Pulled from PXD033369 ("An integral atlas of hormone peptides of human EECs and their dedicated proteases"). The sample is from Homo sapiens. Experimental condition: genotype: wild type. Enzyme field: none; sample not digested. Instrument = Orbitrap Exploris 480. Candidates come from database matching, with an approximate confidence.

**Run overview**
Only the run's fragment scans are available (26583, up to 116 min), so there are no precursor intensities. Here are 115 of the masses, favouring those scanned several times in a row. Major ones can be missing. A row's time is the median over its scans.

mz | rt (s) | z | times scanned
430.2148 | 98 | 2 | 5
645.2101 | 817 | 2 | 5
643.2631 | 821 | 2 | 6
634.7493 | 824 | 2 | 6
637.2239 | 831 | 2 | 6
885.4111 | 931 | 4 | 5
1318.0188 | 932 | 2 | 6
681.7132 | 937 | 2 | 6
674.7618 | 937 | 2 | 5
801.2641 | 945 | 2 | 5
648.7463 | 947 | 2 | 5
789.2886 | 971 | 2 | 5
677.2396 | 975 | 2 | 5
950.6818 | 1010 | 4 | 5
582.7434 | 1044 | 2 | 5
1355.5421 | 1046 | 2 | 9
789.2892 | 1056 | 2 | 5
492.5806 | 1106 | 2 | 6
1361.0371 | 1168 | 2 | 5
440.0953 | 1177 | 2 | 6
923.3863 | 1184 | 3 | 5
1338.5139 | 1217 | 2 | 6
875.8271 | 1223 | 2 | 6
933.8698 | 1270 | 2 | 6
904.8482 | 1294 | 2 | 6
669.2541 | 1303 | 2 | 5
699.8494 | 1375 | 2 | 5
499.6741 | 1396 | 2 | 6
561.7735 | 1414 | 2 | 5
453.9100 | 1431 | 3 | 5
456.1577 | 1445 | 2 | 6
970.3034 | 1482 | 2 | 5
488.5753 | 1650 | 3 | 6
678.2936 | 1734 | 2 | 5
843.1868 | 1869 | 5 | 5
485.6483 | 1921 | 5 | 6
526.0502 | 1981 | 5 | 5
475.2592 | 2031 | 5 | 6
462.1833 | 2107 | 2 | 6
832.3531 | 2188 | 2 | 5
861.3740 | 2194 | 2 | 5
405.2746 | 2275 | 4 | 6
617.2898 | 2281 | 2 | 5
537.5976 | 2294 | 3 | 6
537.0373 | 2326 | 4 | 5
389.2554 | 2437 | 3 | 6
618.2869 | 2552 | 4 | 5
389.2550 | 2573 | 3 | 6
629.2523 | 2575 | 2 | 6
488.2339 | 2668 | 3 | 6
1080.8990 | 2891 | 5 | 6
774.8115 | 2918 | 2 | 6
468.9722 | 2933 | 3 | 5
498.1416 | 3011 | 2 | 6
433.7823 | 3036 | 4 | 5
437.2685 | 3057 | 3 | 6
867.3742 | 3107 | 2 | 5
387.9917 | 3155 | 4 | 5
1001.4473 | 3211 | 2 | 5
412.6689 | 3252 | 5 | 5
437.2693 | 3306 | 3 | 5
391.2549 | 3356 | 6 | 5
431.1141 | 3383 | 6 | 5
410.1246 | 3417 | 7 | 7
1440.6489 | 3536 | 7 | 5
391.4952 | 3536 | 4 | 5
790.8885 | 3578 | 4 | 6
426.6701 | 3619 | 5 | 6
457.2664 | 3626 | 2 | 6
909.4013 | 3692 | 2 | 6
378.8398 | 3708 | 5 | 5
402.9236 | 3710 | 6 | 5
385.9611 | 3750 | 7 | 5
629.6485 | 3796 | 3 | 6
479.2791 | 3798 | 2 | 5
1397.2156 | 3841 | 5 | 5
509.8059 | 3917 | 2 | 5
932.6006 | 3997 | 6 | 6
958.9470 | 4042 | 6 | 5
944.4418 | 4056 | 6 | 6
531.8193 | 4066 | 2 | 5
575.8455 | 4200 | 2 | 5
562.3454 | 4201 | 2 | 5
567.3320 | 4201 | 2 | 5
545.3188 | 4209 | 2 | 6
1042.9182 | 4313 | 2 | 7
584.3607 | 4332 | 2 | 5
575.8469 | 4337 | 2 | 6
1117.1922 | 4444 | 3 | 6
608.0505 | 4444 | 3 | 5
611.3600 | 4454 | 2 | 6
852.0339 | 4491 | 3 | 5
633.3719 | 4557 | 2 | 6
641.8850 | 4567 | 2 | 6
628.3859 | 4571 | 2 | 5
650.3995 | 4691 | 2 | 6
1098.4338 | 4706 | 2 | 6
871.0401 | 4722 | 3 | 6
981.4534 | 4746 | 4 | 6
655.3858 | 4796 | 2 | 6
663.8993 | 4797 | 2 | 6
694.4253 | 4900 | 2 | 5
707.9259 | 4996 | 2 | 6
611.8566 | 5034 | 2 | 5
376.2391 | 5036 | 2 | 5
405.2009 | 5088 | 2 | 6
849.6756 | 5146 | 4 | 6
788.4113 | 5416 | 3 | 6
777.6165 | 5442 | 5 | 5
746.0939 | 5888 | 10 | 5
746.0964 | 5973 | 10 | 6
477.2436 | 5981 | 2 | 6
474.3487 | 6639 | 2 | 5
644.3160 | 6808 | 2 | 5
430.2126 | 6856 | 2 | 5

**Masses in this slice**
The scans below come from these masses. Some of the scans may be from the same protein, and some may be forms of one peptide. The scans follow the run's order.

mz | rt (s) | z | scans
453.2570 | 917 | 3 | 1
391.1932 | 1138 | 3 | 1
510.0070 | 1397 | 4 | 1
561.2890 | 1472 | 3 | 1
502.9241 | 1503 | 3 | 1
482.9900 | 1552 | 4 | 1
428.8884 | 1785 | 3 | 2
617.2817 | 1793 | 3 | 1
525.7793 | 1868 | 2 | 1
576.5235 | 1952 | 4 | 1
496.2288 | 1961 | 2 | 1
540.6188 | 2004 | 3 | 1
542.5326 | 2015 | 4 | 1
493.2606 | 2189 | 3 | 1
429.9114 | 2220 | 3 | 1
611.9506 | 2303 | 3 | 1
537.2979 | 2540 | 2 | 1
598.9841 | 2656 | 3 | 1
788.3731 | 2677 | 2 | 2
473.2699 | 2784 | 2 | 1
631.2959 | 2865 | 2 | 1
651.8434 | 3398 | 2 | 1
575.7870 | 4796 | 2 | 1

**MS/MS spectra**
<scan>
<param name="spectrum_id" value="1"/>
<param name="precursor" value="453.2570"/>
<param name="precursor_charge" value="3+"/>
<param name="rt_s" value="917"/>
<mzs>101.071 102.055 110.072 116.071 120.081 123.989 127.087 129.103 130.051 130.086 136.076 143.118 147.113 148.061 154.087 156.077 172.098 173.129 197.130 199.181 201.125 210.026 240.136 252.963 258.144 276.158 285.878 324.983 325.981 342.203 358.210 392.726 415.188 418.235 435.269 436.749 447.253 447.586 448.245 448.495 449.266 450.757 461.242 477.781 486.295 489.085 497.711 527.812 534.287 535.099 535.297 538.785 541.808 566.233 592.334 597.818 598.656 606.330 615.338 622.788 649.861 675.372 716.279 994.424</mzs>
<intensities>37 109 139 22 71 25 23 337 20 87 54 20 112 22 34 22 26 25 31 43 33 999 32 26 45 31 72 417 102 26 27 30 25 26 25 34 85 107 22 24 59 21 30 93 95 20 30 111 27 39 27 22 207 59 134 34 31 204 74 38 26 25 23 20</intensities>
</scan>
Matches: {"RRQLETLGQEK": "high"}
Protein: Keratin, type II cytoskeletal 8 (KRT8, P05787) (or a close relative)
Peak assignments:
101.071 → imm. Q
102.055 → imm. E
129.103 → y1-H2O
130.086 → y1-NH3
147.113 → y1
258.144 → y2-H2O
276.158 → y2
342.203 → b5^2
392.726 → b6^2
447.253 → parent-H2O^3
447.586 → parent-NH3^3
449.266 → b7^2
461.242 → y4
477.781 → b8^2
541.808 → b9^2
592.334 → y10-H2O^2
597.818 → b10-NH3^2
606.330 → b10^2
675.372 → y6

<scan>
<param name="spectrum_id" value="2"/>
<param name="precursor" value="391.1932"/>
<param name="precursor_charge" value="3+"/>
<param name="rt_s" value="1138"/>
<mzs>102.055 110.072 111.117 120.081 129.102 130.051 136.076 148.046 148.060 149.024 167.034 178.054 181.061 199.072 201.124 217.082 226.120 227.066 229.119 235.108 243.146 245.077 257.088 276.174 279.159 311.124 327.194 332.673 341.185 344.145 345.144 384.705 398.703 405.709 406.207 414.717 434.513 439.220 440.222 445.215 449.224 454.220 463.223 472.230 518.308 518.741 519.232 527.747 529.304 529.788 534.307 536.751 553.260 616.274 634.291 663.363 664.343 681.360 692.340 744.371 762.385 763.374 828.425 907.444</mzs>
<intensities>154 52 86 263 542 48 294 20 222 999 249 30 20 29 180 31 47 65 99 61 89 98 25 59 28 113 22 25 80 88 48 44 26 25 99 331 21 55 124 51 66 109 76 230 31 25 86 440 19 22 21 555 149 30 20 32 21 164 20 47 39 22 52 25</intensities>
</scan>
Matches: {"VEDFKNKYE": "high"}
Protein: Keratin, type II cytoskeletal 8 (KRT8, P05787) (or a close relative)
Peak assignments:
102.055 → imm. E
120.081 → imm. F
130.051 → y1-H2O
136.076 → imm. Y
148.060 → y1
201.124 → a2
217.082 → ED-CO internal
227.066 → ED-H2O internal
229.119 → b2
243.146 → KN internal
245.077 → ED internal
311.124 → y2
332.673 → y5-NH3^2
341.185 → y5^2
344.145 → b3
405.709 → y6-H2O^2
406.207 → y6-NH3^2
414.717 → y6^2
439.220 → y3
463.223 → y7-H2O^2
472.230 → y7^2
518.308 → FKNK internal
527.747 → y8-H2O^2
534.307 → KNKY internal
536.751 → y8^2
553.260 → y4
681.360 → y5
828.425 → y6

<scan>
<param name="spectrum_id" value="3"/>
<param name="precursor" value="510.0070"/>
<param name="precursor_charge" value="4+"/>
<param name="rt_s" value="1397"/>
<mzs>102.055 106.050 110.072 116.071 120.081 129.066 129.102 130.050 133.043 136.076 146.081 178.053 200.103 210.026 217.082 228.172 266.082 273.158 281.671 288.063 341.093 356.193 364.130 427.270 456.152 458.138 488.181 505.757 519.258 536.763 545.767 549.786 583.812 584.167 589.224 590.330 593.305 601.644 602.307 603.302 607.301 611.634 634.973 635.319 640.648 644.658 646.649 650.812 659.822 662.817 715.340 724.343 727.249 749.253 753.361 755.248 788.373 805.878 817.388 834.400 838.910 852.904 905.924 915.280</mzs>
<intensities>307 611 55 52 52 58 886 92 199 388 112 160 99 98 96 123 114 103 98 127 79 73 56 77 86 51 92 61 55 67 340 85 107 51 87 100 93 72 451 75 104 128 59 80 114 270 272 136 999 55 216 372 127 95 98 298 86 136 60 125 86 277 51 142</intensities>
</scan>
Matches: {"VKAQYEDIANRSRAEAES": "high"}
Protein: Keratin, type II cytoskeletal 8 (KRT8, P05787) (or a close relative)
Peak assignments:
102.055 → imm. E
106.050 → y1
136.076 → imm. Y
200.103 → AQ internal
217.082 → y2-H2O
228.172 → b2
427.270 → b4
536.763 → y10-H2O^2
545.767 → y10^2
590.330 → b5
593.305 → y11-H2O^2
601.644 → b16^3
602.307 → y11^2
644.658 → b17^3
646.649 → y17^3
650.812 → y12-H2O^2
659.822 → y12^2
715.340 → y13-H2O^2
724.343 → y13^2
805.878 → y14^2
834.400 → b7

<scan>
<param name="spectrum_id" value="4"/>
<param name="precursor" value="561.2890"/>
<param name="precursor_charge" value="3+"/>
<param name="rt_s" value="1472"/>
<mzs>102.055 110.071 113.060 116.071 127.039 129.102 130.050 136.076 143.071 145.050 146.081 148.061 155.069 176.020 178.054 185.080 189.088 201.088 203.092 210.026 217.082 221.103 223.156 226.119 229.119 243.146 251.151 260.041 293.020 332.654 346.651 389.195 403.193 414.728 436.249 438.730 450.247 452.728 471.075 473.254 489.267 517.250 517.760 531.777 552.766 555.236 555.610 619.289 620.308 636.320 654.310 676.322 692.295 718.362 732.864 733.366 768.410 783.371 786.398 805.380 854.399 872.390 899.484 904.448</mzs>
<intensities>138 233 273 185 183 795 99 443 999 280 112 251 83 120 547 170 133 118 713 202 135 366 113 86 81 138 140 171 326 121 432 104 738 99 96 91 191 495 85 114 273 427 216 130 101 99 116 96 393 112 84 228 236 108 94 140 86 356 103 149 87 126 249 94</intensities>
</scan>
Matches: {"IKKDVDEAYMNKVE": "high"}
Protein: Keratin, type II cytoskeletal 8 (KRT8, P05787) (or a close relative)
Peak assignments:
102.055 → imm. E
130.050 → y1-H2O
136.076 → imm. Y
148.061 → y1
229.119 → y2-H2O
414.728 → b7^2
450.247 → b8^2
473.254 → MNKV internal
489.267 → y4
531.777 → b9^2
555.610 → parent-NH3^3
620.308 → y5
718.362 → b12^2
783.371 → y6
899.484 → b8

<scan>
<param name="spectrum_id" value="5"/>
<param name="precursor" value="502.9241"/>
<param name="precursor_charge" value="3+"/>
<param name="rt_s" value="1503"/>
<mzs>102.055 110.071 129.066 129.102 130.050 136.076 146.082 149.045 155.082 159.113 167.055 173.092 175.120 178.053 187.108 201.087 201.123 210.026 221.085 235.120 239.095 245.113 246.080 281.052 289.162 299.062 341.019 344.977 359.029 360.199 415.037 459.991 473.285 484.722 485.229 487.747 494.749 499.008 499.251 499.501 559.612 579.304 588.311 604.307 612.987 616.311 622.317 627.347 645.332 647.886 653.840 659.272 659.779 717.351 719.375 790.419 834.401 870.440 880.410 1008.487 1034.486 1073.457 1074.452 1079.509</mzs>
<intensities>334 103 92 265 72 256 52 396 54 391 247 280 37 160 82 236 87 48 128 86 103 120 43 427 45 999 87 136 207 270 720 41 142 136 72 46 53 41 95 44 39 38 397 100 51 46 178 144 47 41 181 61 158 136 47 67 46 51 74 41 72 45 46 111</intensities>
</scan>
Matches: {"AEVKAQYEDIANR": "high"}
Protein: Keratin, type II cytoskeletal 8 (KRT8, P05787) (or a close relative)
Peak assignments:
102.055 → imm. E
136.076 → imm. Y
173.092 → a2
175.120 → y1
201.087 → b2
289.162 → y2
360.199 → y3
473.285 → y4
588.311 → y5
604.307 → y10^2
627.347 → b6
645.332 → y11-NH3^2
653.840 → y11^2
717.351 → y6
790.419 → b7
880.410 → y7
1008.487 → y8
1034.486 → b9
1079.509 → y9

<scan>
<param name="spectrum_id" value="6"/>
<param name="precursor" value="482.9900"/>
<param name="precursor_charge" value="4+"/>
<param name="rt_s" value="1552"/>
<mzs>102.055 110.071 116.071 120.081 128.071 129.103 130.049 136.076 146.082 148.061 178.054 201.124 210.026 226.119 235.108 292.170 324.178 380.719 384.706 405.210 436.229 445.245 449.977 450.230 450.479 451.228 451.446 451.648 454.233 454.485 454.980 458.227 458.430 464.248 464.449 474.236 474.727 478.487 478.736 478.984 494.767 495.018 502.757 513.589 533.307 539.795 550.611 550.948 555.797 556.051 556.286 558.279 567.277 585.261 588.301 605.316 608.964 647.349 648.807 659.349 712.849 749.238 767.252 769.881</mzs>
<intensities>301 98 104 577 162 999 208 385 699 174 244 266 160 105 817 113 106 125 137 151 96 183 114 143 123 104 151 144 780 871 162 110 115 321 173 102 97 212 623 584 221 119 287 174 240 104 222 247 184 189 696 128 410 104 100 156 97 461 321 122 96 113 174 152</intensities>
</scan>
Matches: {"DFKNKYEDEINKRTE": "high"}
Protein: Keratin, type II cytoskeletal 8 (KRT8, P05787) (or a close relative)
Peak assignments:
102.055 → imm. E
120.081 → imm. F
130.049 → y1-H2O
136.076 → imm. Y
148.061 → y1
235.108 → a2
324.178 → y5^2
380.719 → y6^2
405.210 → y3
445.245 → y7^2
454.233 → y14^4
454.485 → y14^4 iso1
478.487 → parent-H2O^4
478.736 → parent-NH3^4
478.984 → parent-NH3^4 iso1
502.757 → y8^2
513.589 → y12^3
533.307 → y4
556.286 → y13^3
558.279 → y9-H2O^2
567.277 → y9^2
585.261 → b9^2
605.316 → y14^3
647.349 → y5
648.807 → y10^2
712.849 → y11^2
769.881 → y12^2

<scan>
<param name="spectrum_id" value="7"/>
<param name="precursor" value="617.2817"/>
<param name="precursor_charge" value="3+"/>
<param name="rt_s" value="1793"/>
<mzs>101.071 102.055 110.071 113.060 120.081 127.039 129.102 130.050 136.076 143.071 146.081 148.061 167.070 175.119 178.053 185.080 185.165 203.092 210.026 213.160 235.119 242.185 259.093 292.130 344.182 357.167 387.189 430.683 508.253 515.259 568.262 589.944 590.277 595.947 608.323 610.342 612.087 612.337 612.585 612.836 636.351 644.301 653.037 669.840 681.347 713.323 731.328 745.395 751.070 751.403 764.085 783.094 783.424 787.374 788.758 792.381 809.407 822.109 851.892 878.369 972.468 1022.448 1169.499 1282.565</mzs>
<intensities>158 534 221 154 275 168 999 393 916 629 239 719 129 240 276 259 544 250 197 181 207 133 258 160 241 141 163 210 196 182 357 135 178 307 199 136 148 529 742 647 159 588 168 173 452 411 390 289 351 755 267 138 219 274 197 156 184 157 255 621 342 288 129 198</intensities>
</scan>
Matches: {"SRAEAESM(+15.99)YQIKYEE": "high"}
Protein: Keratin, type II cytoskeletal 8 (KRT8, P05787) (or a close relative)
Peak assignments:
101.071 → imm. Q
102.055 → imm. E
130.050 → y1-H2O
136.076 → imm. Y
148.061 → y1
259.093 → y2-H2O
357.167 → b7-H2O^2
430.683 → b8-H2O^2
515.259 → b5
568.262 → y4
595.947 → parent-CH4SO^3
644.301 → b6
681.347 → y5
713.323 → b7-H2O
731.328 → b7
787.374 → b13^2
792.381 → y6-NH3
809.407 → y6
851.892 → b14^2
878.369 → b8
972.468 → y7
1169.499 → b10
1282.565 → b11

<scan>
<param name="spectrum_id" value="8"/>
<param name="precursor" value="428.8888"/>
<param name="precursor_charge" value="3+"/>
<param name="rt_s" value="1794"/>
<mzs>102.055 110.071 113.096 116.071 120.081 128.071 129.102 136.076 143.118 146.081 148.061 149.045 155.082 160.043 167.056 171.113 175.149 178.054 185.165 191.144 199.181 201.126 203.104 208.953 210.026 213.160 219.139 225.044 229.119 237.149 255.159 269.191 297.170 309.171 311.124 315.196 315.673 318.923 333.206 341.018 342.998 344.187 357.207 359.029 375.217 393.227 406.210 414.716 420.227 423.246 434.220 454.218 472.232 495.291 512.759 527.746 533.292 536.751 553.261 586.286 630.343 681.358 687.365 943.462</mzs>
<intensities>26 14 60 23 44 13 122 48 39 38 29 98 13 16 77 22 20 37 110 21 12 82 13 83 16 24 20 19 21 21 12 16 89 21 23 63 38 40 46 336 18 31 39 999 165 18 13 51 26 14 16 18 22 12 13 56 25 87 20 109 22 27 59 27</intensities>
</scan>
Against scan 2, the neutral mass is about 113.09 Da heavier. Shared peaks include scan 2's y1, y2, y4, y5, y6^2, y7^2 and y8^2.
Matches: {"LVEDFKNKYE": "high"}
Protein: Keratin, type II cytoskeletal 8 (KRT8, P05787) (or a close relative)
Peak assignments:
102.055 → imm. E
120.081 → imm. F
136.076 → imm. Y
148.061 → y1
185.165 → a2
213.160 → b2
311.124 → y2
414.716 → y6^2
472.232 → y7^2
527.746 → y8-H2O^2
536.751 → y8^2
553.261 → y4
586.286 → y9^2
681.358 → y5
943.462 → y7

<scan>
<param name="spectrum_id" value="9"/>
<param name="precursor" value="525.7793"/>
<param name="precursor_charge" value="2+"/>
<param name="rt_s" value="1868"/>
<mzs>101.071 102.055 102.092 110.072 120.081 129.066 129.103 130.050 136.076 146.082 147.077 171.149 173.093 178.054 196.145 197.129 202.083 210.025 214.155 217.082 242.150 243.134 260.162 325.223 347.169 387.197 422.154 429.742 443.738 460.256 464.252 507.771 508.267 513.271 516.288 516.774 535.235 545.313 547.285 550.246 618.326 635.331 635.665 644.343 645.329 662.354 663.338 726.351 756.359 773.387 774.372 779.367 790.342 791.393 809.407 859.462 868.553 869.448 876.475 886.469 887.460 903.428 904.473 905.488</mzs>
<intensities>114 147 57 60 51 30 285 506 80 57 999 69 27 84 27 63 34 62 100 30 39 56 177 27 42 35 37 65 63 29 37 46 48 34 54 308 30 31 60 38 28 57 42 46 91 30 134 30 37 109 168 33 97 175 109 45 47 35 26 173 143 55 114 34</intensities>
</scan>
Matches: {"QIKYEELQ": "high"}
Protein: Keratin, type II cytoskeletal 8 (KRT8, P05787) (or a close relative)
Peak assignments:
101.071 → a1
102.055 → imm. E
129.066 → y1-H2O
130.050 → y1-NH3
136.076 → imm. Y
147.077 → y1
214.155 → a2
242.150 → b2
243.134 → y2-NH3
260.162 → y2
387.197 → b6-H2O^2
422.154 → YEE internal
443.738 → b7-H2O^2
516.288 → b4-NH3
516.774 → parent-H2O^2
644.343 → b5-H2O
645.329 → b5-NH3
662.354 → b5
773.387 → b6-H2O
774.372 → b6-NH3
791.393 → b6
809.407 → y6
886.469 → b7-H2O
887.460 → b7-NH3
904.473 → b7

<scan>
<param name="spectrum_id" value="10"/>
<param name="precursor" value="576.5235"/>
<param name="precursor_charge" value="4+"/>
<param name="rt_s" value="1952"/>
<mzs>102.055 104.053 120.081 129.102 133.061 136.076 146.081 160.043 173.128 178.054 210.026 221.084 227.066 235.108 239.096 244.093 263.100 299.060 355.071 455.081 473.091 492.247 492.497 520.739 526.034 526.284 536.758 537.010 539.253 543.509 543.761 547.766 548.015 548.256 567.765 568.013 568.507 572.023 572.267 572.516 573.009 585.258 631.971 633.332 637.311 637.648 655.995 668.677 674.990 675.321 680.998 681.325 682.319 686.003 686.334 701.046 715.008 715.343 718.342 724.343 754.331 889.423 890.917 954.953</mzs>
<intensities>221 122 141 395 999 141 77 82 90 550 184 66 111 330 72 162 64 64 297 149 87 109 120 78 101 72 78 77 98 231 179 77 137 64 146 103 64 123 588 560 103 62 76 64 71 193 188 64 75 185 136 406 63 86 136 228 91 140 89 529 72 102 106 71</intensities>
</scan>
Relative to scan 6, the neutral mass is about 374.13 Da heavier. Recurring here: that scan's b9^2. Moved by the same mass, divided by the ion's charge: scan 6's y9^2 to 754.331 (y12^2 here), y13^3 to 680.998 (y16^3 here), y14^4 to 547.766 (y17^4 here).
Matches: {"DFKNKYEDEINKRTEMEN": "fairly high"}
Protein: Keratin, type II cytoskeletal 8 (KRT8, P05787) (or a close relative)
Peak assignments:
102.055 → imm. E
104.053 → imm. M
120.081 → imm. F
133.061 → y1
136.076 → imm. Y
235.108 → a2
244.093 → y2-H2O
263.100 → b2
520.739 → b8^2
547.766 → y17^4
548.015 → y17^4 iso1
572.023 → parent-H2O^4
572.267 → parent-NH3^4
572.516 → parent-NH3^4 iso1
585.258 → b9^2
633.332 → b5
637.648 → b15^3
680.998 → y16^3
681.325 → b16^3
724.343 → b17^3
754.331 → y12^2
889.423 → y7-H2O
890.917 → y14-H2O^2

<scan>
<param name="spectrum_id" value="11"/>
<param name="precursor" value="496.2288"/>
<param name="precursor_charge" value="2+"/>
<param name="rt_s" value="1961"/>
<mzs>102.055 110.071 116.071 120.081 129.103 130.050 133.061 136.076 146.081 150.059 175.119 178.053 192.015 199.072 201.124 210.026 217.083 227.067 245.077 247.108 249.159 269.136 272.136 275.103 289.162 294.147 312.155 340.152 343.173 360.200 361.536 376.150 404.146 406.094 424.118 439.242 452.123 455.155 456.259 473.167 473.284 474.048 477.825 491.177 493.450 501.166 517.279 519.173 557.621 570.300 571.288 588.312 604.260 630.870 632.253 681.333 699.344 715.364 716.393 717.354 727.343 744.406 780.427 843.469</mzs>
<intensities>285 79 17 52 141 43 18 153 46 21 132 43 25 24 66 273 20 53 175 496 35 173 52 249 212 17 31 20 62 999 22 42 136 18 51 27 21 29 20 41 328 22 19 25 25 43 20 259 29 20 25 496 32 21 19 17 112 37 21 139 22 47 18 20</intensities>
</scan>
Relative to scan 5, this peptide measures about 515.31 Da lighter. Shared peaks include that scan's y1, y2, y3, y4, y5 and y6. Shifted by that mass: scan 5's b7 to 275.103 (b2 here), b9 to 519.173 (b4 here).
Matches: {"(-17.03)-QYEDIANR": "high"}
Protein: Keratin, type II cytoskeletal 8 (KRT8, P05787) (or a close relative)
Peak assignments:
102.055 → imm. E
136.076 → imm. Y
175.119 → y1
217.083 → ED-CO internal
227.067 → ED-H2O internal
245.077 → ED internal
247.108 → a2
272.136 → y2-NH3
275.103 → b2
289.162 → y2
343.173 → y3-NH3
360.200 → y3
376.150 → a3
404.146 → b3
456.259 → y4-NH3
473.284 → y4
491.177 → a4
501.166 → b4-H2O
519.173 → b4
570.300 → y5-H2O
571.288 → y5-NH3
588.312 → y5
604.260 → a5
632.253 → b5
699.344 → y6-H2O
717.354 → y6

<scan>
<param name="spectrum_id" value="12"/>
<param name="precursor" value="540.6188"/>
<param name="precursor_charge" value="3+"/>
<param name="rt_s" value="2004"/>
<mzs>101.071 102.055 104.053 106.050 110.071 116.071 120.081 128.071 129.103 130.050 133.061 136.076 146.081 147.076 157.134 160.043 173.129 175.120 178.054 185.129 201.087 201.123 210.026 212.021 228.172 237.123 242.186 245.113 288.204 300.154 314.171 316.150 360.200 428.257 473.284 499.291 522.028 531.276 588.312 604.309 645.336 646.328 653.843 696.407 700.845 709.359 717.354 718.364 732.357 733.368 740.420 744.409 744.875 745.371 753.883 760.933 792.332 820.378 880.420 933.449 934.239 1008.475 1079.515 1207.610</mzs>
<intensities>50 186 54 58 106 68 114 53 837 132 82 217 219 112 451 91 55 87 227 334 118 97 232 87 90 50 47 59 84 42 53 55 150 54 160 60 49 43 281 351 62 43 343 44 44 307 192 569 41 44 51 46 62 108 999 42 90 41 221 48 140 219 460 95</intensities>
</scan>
Compared with scan 5, the neutral mass is about 113.08 Da heavier. The peaks in common include that scan's y4, y5, y6, y7, y8, y9, y10^2 and y11^2. Shifted by that mass: scan 5's b2 to 314.171 (b3 here).
Matches: {"IAEVKAQYEDIANR": "high"}
Protein: Keratin, type II cytoskeletal 8 (KRT8, P05787) (or a close relative)
Peak assignments:
101.071 → imm. Q
102.055 → imm. E
136.076 → imm. Y
157.134 → a2
175.120 → y1
185.129 → b2
201.087 → AE internal
228.172 → VK internal
300.154 → AEV internal
314.171 → b3
360.200 → y3
473.284 → y4
588.312 → y5
604.309 → y10^2
645.336 → y11-NH3^2
653.843 → y11^2
709.359 → y12-H2O^2
717.354 → y6
718.364 → y12^2
744.875 → y13-H2O^2
745.371 → y13-NH3^2
753.883 → y13^2
880.420 → y7
1008.475 → y8
1079.515 → y9
1207.610 → y10

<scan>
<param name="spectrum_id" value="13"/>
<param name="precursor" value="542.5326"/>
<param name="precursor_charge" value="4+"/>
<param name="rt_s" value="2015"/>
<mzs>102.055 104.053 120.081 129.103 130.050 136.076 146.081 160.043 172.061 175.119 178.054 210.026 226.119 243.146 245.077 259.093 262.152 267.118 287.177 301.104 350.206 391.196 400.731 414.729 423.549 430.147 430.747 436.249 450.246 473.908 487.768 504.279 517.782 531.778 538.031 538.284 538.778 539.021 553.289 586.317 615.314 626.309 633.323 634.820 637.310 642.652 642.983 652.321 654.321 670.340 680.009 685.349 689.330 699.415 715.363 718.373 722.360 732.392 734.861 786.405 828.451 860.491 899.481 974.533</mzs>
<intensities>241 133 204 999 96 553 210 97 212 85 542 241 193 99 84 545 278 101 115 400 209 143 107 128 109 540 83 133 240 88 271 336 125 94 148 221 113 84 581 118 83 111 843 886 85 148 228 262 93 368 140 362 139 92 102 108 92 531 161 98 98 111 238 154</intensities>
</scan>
Compared with scan 4, the neutral mass is about 485.26 Da heavier. Shared peaks include that scan's b7^2, b8, b8^2, b9^2 and b12^2. Shifted by that mass: scan 4's y1 to 633.323 (y5 here), y4 to 974.533 (y8 here).
Matches: {"IKKDVDEAYMNKVELESR": "high"}
Protein: Keratin, type II cytoskeletal 8 (KRT8, P05787) (or a close relative)
Peak assignments:
102.055 → imm. E
104.053 → imm. M
136.076 → imm. Y
175.119 → y1
243.146 → NK internal
245.077 → DE internal
262.152 → y2
350.206 → b6^2
391.196 → y3
414.729 → b7^2
423.549 → y10^3
430.747 → y7^2
450.246 → b8^2
487.768 → y8^2
504.279 → y4
531.778 → b9^2
538.031 → parent-H2O^4
538.284 → parent-NH3^4
553.289 → y9^2
615.314 → y5-H2O
626.309 → y10-NH3^2
633.323 → y5
634.820 → y10^2
642.652 → y16^3
642.983 → y16^3 iso1
654.321 → b11^2
670.340 → y11^2
685.349 → y17^3
715.363 → y6-NH3
718.373 → b12^2
732.392 → y6
734.861 → y12^2
828.451 → b7
860.491 → y7
899.481 → b8
974.533 → y8

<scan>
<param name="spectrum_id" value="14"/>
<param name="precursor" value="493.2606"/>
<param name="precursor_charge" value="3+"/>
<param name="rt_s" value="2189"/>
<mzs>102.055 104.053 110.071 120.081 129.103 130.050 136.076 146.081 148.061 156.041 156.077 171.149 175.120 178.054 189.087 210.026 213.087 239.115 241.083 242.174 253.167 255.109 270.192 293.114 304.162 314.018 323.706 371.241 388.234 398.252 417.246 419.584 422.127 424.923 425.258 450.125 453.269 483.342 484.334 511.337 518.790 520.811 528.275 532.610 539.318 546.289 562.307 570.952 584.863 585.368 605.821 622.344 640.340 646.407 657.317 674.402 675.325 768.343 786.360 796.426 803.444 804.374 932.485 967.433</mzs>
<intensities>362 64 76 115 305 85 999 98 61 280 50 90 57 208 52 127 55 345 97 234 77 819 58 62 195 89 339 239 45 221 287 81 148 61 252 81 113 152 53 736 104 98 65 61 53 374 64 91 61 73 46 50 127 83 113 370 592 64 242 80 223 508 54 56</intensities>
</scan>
Matches: {"LRQLYEEEIRE": "high"}
Protein: Keratin, type II cytoskeletal 8 (KRT8, P05787) (or a close relative)
Peak assignments:
102.055 → imm. E
130.050 → y1-H2O
136.076 → imm. Y
148.061 → y1
253.167 → b2-NH3
270.192 → b2
293.114 → YE internal
304.162 → y2
398.252 → b3
417.246 → y3
483.342 → a4
511.337 → b4
528.275 → y4-H2O
546.289 → y4
646.407 → a5
657.317 → y5-H2O
674.402 → b5
786.360 → y6-H2O
803.444 → b6
804.374 → y6
932.485 → b7
967.433 → y7

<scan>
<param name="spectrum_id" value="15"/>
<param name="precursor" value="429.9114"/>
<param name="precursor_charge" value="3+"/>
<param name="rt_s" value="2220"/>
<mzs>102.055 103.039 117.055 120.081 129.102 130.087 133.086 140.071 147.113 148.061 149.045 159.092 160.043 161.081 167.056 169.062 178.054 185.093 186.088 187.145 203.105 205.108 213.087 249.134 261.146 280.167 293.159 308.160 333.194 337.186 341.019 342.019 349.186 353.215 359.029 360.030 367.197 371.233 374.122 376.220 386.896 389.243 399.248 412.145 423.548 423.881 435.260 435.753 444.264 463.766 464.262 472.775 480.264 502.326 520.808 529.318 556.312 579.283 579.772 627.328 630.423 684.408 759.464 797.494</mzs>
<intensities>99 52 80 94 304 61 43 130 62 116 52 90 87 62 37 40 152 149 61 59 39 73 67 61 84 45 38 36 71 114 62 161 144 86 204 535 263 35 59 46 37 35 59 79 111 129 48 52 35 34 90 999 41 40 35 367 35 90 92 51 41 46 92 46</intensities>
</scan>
Matches: {"ETLGQEKLKLE": "high"}
Protein: Keratin, type II cytoskeletal 8 (KRT8, P05787) (or a close relative)
Peak assignments:
102.055 → a1
148.061 → y1
203.105 → a2
213.087 → b2-H2O
261.146 → y2
353.215 → y9^3
371.233 → y3-H2O
386.896 → y10^3
389.243 → y3
435.260 → y7-H2O^2
435.753 → y7-NH3^2
444.264 → y7^2
463.766 → y8-H2O^2
464.262 → y8-NH3^2
472.775 → y8^2
502.326 → y4
520.808 → y9-NH3^2
529.318 → y9^2
630.423 → y5
759.464 → y6

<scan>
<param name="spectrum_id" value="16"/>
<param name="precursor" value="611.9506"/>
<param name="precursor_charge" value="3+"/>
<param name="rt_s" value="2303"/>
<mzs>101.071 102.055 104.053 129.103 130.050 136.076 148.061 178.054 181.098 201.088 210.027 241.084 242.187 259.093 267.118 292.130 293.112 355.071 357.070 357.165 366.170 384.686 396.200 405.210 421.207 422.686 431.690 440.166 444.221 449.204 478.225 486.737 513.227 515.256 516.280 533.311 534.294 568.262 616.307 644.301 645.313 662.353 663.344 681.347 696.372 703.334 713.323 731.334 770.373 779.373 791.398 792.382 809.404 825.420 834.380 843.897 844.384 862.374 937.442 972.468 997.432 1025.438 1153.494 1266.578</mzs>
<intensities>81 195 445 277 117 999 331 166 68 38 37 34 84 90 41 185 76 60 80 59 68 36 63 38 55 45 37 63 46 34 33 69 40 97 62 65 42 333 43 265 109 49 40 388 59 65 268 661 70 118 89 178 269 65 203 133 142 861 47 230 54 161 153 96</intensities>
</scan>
Against scan 7, this peptide measures about 15.99 Da lighter. The peaks in common include scan 7's b5, b6, b7, y1, y4, y5, y6 and y7. Moved by the same mass, divided by the ion's charge: that scan's b8 to 862.374, b10 to 1153.494, b11 to 1266.578, b13^2 to 779.373, b14^2 to 843.897.
Matches: {"SRAEAESMYQIKYEE": "high"}
Protein: Keratin, type II cytoskeletal 8 (KRT8, P05787) (or a close relative)
Peak assignments:
101.071 → imm. Q
102.055 → imm. E
104.053 → imm. M
130.050 → y1-H2O
136.076 → imm. Y
148.061 → y1
201.088 → AE internal
242.187 → IK internal
259.093 → y2-H2O
292.130 → YQ internal
293.112 → YE internal
357.165 → b7-H2O^2
366.170 → b7^2
396.200 → y6-H2O^2
405.210 → y6^2
421.207 → KYE internal
422.686 → b8-H2O^2
431.690 → b8^2
440.166 → y3
444.221 → b4
478.225 → y7-NH3^2
486.737 → y7^2
513.227 → b9^2
515.256 → b5
533.311 → YQIK internal
534.294 → IKYE internal
568.262 → y4
616.307 → a6
644.301 → b6
681.347 → y5
703.334 → a7
713.323 → b7-H2O
731.334 → b7
770.373 → b13-H2O^2
779.373 → b13^2
791.398 → y6-H2O
792.382 → y6-NH3
809.404 → y6
834.380 → a8
843.897 → b14^2
862.374 → b8
972.468 → y7
1025.438 → b9
1153.494 → b10
1266.578 → b11

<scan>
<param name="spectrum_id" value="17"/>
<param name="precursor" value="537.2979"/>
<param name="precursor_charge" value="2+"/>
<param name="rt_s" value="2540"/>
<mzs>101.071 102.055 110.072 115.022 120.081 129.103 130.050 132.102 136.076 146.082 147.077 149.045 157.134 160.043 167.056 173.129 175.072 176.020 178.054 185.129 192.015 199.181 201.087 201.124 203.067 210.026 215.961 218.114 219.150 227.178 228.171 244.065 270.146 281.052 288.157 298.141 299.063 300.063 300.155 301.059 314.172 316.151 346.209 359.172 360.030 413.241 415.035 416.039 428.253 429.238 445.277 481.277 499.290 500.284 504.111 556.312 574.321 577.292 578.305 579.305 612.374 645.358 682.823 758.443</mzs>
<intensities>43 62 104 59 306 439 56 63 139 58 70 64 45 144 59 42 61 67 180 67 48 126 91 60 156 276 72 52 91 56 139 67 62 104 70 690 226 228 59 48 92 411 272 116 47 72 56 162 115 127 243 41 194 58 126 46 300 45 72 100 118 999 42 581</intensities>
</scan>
Matches: {"DSIIAEVKAQ": "high"}
Protein: Keratin, type II cytoskeletal 8 (KRT8, P05787) (or a close relative)
Peak assignments:
101.071 → imm. Q
102.055 → imm. E
130.050 → y1-NH3
147.077 → y1
157.134 → IA-CO internal
173.129 → SI-CO internal
175.072 → a2
185.129 → IA internal
199.181 → II-CO internal
201.087 → y2-NH3
201.124 → SI internal
203.067 → b2
218.114 → y2
227.178 → II internal
228.171 → VK internal
288.157 → a3
298.141 → b3-H2O
300.155 → AEV internal
314.172 → IAE internal
316.151 → b3
346.209 → y3
413.241 → IAEV internal
428.253 → y4-NH3
429.238 → b4
445.277 → y4
556.312 → y5-H2O
574.321 → y5
645.358 → y6
758.443 → y7

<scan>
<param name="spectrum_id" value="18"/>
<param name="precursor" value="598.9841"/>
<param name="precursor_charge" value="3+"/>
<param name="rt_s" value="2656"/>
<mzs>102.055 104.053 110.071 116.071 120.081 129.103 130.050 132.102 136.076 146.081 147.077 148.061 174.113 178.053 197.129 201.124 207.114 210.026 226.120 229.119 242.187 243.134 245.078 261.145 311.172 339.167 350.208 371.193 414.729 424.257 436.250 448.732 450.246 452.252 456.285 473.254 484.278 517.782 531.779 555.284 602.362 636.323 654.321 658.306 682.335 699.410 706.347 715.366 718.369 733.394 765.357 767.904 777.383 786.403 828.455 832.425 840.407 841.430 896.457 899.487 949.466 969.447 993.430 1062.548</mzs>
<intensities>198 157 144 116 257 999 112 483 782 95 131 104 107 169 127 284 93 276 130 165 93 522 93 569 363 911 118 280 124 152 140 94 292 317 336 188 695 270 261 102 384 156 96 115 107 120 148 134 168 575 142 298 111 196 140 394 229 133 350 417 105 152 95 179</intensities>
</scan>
Relative to scan 4, the neutral mass is about 113.09 Da heavier. Shared peaks include that scan's b7^2, b8, b8^2, b9^2 and b12^2. Shifted by that mass: that scan's y1 to 261.145 (y2 here), y5 to 733.394 (y6 here), y6 to 896.457 (y7 here).
Matches: {"IKKDVDEAYMNKVEL": "high"}
Protein: Keratin, type II cytoskeletal 8 (KRT8, P05787) (or a close relative)
Peak assignments:
102.055 → imm. E
104.053 → imm. M
132.102 → y1
136.076 → imm. Y
201.124 → VE-CO internal
229.119 → VE internal
242.187 → b2
243.134 → y2-H2O
245.078 → DE internal
261.145 → y2
350.208 → b6^2
414.729 → b7^2
448.732 → y7^2
450.246 → b8^2
473.254 → MNKV internal
531.779 → b9^2
654.321 → b11^2
699.410 → b6
718.369 → b12^2
733.394 → y6
767.904 → b13^2
777.383 → y13^2
828.455 → b7
832.425 → b14^2
841.430 → y14^2
896.457 → y7
899.487 → b8
1062.548 → b9

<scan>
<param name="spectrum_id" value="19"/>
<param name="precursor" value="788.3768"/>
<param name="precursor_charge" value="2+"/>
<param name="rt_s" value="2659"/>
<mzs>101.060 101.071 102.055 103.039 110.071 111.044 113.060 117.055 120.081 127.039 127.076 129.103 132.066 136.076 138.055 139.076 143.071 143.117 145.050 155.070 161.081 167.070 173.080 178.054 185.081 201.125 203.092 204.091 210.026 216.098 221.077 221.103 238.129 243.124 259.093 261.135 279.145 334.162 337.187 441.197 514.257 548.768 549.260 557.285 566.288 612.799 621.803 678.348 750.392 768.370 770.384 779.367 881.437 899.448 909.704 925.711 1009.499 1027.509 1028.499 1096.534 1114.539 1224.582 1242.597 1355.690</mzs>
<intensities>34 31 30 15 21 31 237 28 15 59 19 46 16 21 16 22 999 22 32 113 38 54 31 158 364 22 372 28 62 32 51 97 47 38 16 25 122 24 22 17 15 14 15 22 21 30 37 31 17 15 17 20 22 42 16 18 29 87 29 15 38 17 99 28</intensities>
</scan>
Matches: {"EEEIRELQSQISD": "fairly high"}
Protein: Keratin, type II cytoskeletal 8 (KRT8, P05787) (or a close relative)
Peak assignments:
101.071 → imm. Q
102.055 → a1
221.077 → y2
259.093 → b2
334.162 → y3
514.257 → b8^2
548.768 → b9-H2O^2
612.799 → b10-H2O^2
621.803 → b10^2
678.348 → b11^2
779.367 → parent-H2O^2
881.437 → b7-H2O
899.448 → b7
1009.499 → b8-H2O
1027.509 → b8
1096.534 → b9-H2O
1114.539 → b9
1224.582 → b10-H2O
1242.597 → b10
1355.690 → b11

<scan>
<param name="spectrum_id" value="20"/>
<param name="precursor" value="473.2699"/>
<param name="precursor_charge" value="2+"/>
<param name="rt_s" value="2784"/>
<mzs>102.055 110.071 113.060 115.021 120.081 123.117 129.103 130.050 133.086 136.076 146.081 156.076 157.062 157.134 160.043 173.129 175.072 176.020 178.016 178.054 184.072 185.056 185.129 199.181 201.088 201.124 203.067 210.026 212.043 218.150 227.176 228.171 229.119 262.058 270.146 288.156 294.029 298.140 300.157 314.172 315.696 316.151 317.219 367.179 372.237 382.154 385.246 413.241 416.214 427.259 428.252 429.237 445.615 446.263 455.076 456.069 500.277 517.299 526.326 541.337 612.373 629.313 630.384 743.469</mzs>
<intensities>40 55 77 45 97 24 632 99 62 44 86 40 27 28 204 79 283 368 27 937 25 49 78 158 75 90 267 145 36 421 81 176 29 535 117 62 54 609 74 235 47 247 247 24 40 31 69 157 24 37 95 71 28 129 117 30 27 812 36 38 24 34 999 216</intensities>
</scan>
Compared with scan 17, this peptide measures about 128.06 Da lighter. Recurring here: that scan's b2, b3 and b4. Moved by the same mass: that scan's y3 to 218.150 (y2 here), y4 to 317.219 (y3 here), y5 to 446.263 (y4 here), y6 to 517.299 (y5 here), y7 to 630.384 (y6 here).
Matches: {"DSIIAEVKA": "high"}
Protein: Keratin, type II cytoskeletal 8 (KRT8, P05787) (or a close relative)
Peak assignments:
102.055 → imm. E
157.134 → IA-CO internal
175.072 → a2
185.056 → b2-H2O
185.129 → IA internal
199.181 → II-CO internal
201.088 → AE internal
201.124 → y2-NH3
203.067 → b2
218.150 → y2
227.176 → II internal
228.171 → VK internal
229.119 → EV internal
288.156 → a3
298.140 → b3-H2O
300.157 → AEV internal
314.172 → IAE internal
315.696 → y6^2
316.151 → b3
317.219 → y3
372.237 → y7^2
385.246 → SIIA internal
413.241 → IAEV internal
427.259 → IIAE internal
428.252 → y4-H2O
429.237 → b4
446.263 → y4
500.277 → b5
517.299 → y5
612.373 → y6-H2O
629.313 → b6
630.384 → y6
743.469 → y7

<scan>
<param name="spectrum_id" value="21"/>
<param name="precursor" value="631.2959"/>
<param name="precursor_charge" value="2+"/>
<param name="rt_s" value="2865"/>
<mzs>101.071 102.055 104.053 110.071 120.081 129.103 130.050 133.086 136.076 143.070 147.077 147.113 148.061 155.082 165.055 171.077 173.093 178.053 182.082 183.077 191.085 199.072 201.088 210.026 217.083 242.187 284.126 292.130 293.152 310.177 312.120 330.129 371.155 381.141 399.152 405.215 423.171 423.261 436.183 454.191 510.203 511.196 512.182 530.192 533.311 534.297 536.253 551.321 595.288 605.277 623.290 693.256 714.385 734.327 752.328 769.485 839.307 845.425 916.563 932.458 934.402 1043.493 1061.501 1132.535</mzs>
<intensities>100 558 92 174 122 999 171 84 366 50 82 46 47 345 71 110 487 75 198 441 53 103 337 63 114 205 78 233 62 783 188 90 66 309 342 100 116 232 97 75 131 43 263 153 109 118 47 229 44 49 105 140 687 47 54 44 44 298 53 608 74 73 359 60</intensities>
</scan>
Matches: {"EAESMYQIKY": "high"}
Protein: Keratin, type II cytoskeletal 8 (KRT8, P05787) (or a close relative)
Peak assignments:
101.071 → imm. Q
102.055 → a1
104.053 → imm. M
136.076 → imm. Y
173.093 → a2
182.082 → y1
183.077 → b2-H2O
199.072 → ES-H2O internal
201.088 → b2
217.083 → ES internal
242.187 → IK internal
292.130 → YQ internal
293.152 → y2-NH3
310.177 → y2
312.120 → b3-H2O
330.129 → b3
399.152 → b4-H2O
405.215 → YQI internal
423.171 → MYQ internal
423.261 → y3
510.203 → SMYQ internal
530.192 → b5-H2O
533.311 → y4-H2O
534.297 → y4-NH3
536.253 → MYQI internal
551.321 → y4
693.256 → b6-H2O
714.385 → y5
845.425 → y6
932.458 → y7
934.402 → b8-H2O
1043.493 → y8-H2O
1061.501 → y8
1132.535 → y9

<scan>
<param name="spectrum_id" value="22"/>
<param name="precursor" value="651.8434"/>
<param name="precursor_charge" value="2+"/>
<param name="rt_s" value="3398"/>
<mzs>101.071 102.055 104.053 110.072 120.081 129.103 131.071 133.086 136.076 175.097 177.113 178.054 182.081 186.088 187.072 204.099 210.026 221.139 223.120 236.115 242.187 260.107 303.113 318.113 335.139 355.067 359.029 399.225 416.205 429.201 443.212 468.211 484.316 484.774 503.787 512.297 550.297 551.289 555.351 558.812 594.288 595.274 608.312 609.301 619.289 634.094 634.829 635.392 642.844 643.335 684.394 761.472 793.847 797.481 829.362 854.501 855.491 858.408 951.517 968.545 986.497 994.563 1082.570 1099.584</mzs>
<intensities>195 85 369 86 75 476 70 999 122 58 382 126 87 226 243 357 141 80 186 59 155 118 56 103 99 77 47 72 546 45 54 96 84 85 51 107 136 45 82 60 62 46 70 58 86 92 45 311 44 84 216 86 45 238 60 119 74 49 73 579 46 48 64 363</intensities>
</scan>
Matches: {"LKLEAELGNMQG": "high"}
Protein: Keratin, type II cytoskeletal 8 (KRT8, P05787) (or a close relative)
Peak assignments:
101.071 → imm. Q
102.055 → imm. E
104.053 → imm. M
186.088 → y2-H2O
187.072 → y2-NH3
204.099 → y2
242.187 → b2
303.113 → GNM internal
318.113 → y3-NH3
335.139 → y3
443.212 → LEAE internal
484.316 → b4
484.774 → b9^2
550.297 → b10^2
555.351 → b5
619.289 → y6
643.335 → parent-NH3^2
684.394 → b6
797.481 → b7
854.501 → b8
951.517 → b9-NH3
968.545 → b9
1099.584 → b10

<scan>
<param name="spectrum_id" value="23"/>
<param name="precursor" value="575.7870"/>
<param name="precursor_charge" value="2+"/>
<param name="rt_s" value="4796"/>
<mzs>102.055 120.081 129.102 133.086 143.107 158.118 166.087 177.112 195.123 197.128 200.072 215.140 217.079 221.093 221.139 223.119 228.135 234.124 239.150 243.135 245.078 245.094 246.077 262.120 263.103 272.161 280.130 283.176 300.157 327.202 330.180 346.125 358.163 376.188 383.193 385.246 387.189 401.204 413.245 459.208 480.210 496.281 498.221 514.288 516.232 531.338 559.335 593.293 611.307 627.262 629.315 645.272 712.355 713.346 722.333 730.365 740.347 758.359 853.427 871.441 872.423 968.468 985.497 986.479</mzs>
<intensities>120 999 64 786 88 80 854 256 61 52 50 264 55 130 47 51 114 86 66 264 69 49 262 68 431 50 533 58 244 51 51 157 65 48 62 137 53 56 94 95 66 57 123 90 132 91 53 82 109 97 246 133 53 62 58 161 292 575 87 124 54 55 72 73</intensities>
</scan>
Matches: {"LEGLTDEINF": "high"}
Protein: Keratin, type II cytoskeletal 8 (KRT8, P05787) (or a close relative)
Peak assignments:
102.055 → imm. E
120.081 → imm. F
166.087 → y1
215.140 → a2
228.135 → IN internal
243.135 → b2
245.078 → DE internal
262.120 → y2-H2O
263.103 → y2-NH3
272.161 → a3
280.130 → y2
300.157 → b3
346.125 → TDE internal
358.163 → DEI internal
376.188 → y3-NH3
385.246 → a4
387.189 → GLTD internal
401.204 → EGLT internal
413.245 → b4
459.208 → LTDE internal
496.281 → b5-H2O
514.288 → b5
611.307 → b6-H2O
629.315 → b6
730.365 → a7
740.347 → b7-H2O
758.359 → b7
853.427 → b8-H2O
871.441 → b8
968.468 → b9-NH3
985.497 → b9

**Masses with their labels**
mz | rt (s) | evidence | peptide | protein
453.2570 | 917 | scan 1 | RRQLETLGQEK | KRT8 (or a close relative)
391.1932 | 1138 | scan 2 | VEDFKNKYE | KRT8 (or a close relative)
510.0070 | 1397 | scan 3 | VKAQYEDIANRSRAEAES | KRT8 (or a close relative)
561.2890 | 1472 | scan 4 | IKKDVDEAYMNKVE | KRT8 (or a close relative)
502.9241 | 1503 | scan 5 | AEVKAQYEDIANR | KRT8 (or a close relative)
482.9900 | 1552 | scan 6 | DFKNKYEDEINKRTE | KRT8 (or a close relative)
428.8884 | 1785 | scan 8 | LVEDFKNKYE | KRT8 (or a close relative)
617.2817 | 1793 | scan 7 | SRAEAESM(+15.99)YQIKYEE | KRT8 (or a close relative)
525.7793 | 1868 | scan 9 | QIKYEELQ | KRT8 (or a close relative)
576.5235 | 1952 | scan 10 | DFKNKYEDEINKRTEMEN | KRT8 (or a close relative)
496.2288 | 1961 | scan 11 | (-17.03)-QYEDIANR | KRT8 (or a close relative)
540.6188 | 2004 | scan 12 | IAEVKAQYEDIANR | KRT8 (or a close relative)
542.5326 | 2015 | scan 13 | IKKDVDEAYMNKVELESR | KRT8 (or a close relative)
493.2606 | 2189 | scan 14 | LRQLYEEEIRE | KRT8 (or a close relative)
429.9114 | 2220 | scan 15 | ETLGQEKLKLE | KRT8 (or a close relative)
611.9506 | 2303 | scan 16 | SRAEAESMYQIKYEE | KRT8 (or a close relative)
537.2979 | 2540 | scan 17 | DSIIAEVKAQ | KRT8 (or a close relative)
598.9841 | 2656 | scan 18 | IKKDVDEAYMNKVEL | KRT8 (or a close relative)
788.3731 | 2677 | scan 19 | EEEIRELQSQISD | KRT8 (or a close relative)
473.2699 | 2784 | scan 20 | DSIIAEVKA | KRT8 (or a close relative)
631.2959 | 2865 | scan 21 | EAESMYQIKY | KRT8 (or a close relative)
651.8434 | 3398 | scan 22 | LKLEAELGNMQG | KRT8 (or a close relative)
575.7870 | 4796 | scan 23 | LEGLTDEINF | KRT8 (or a close relative)

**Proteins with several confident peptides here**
- Scans 1, 2, 3, 4, 5, 6, 7, 8, 9, 10, 11, 12, 13, 14, 15, 16, 17, 18, 19, 20, 21, 22 and 23: 22 peptides of Keratin, type II cytoskeletal 8 (KRT8, P05787). These scans cover residues 148-191, 196-241 and 257-290 of its 483 residues. 8 of the peptides could also come from a close relative.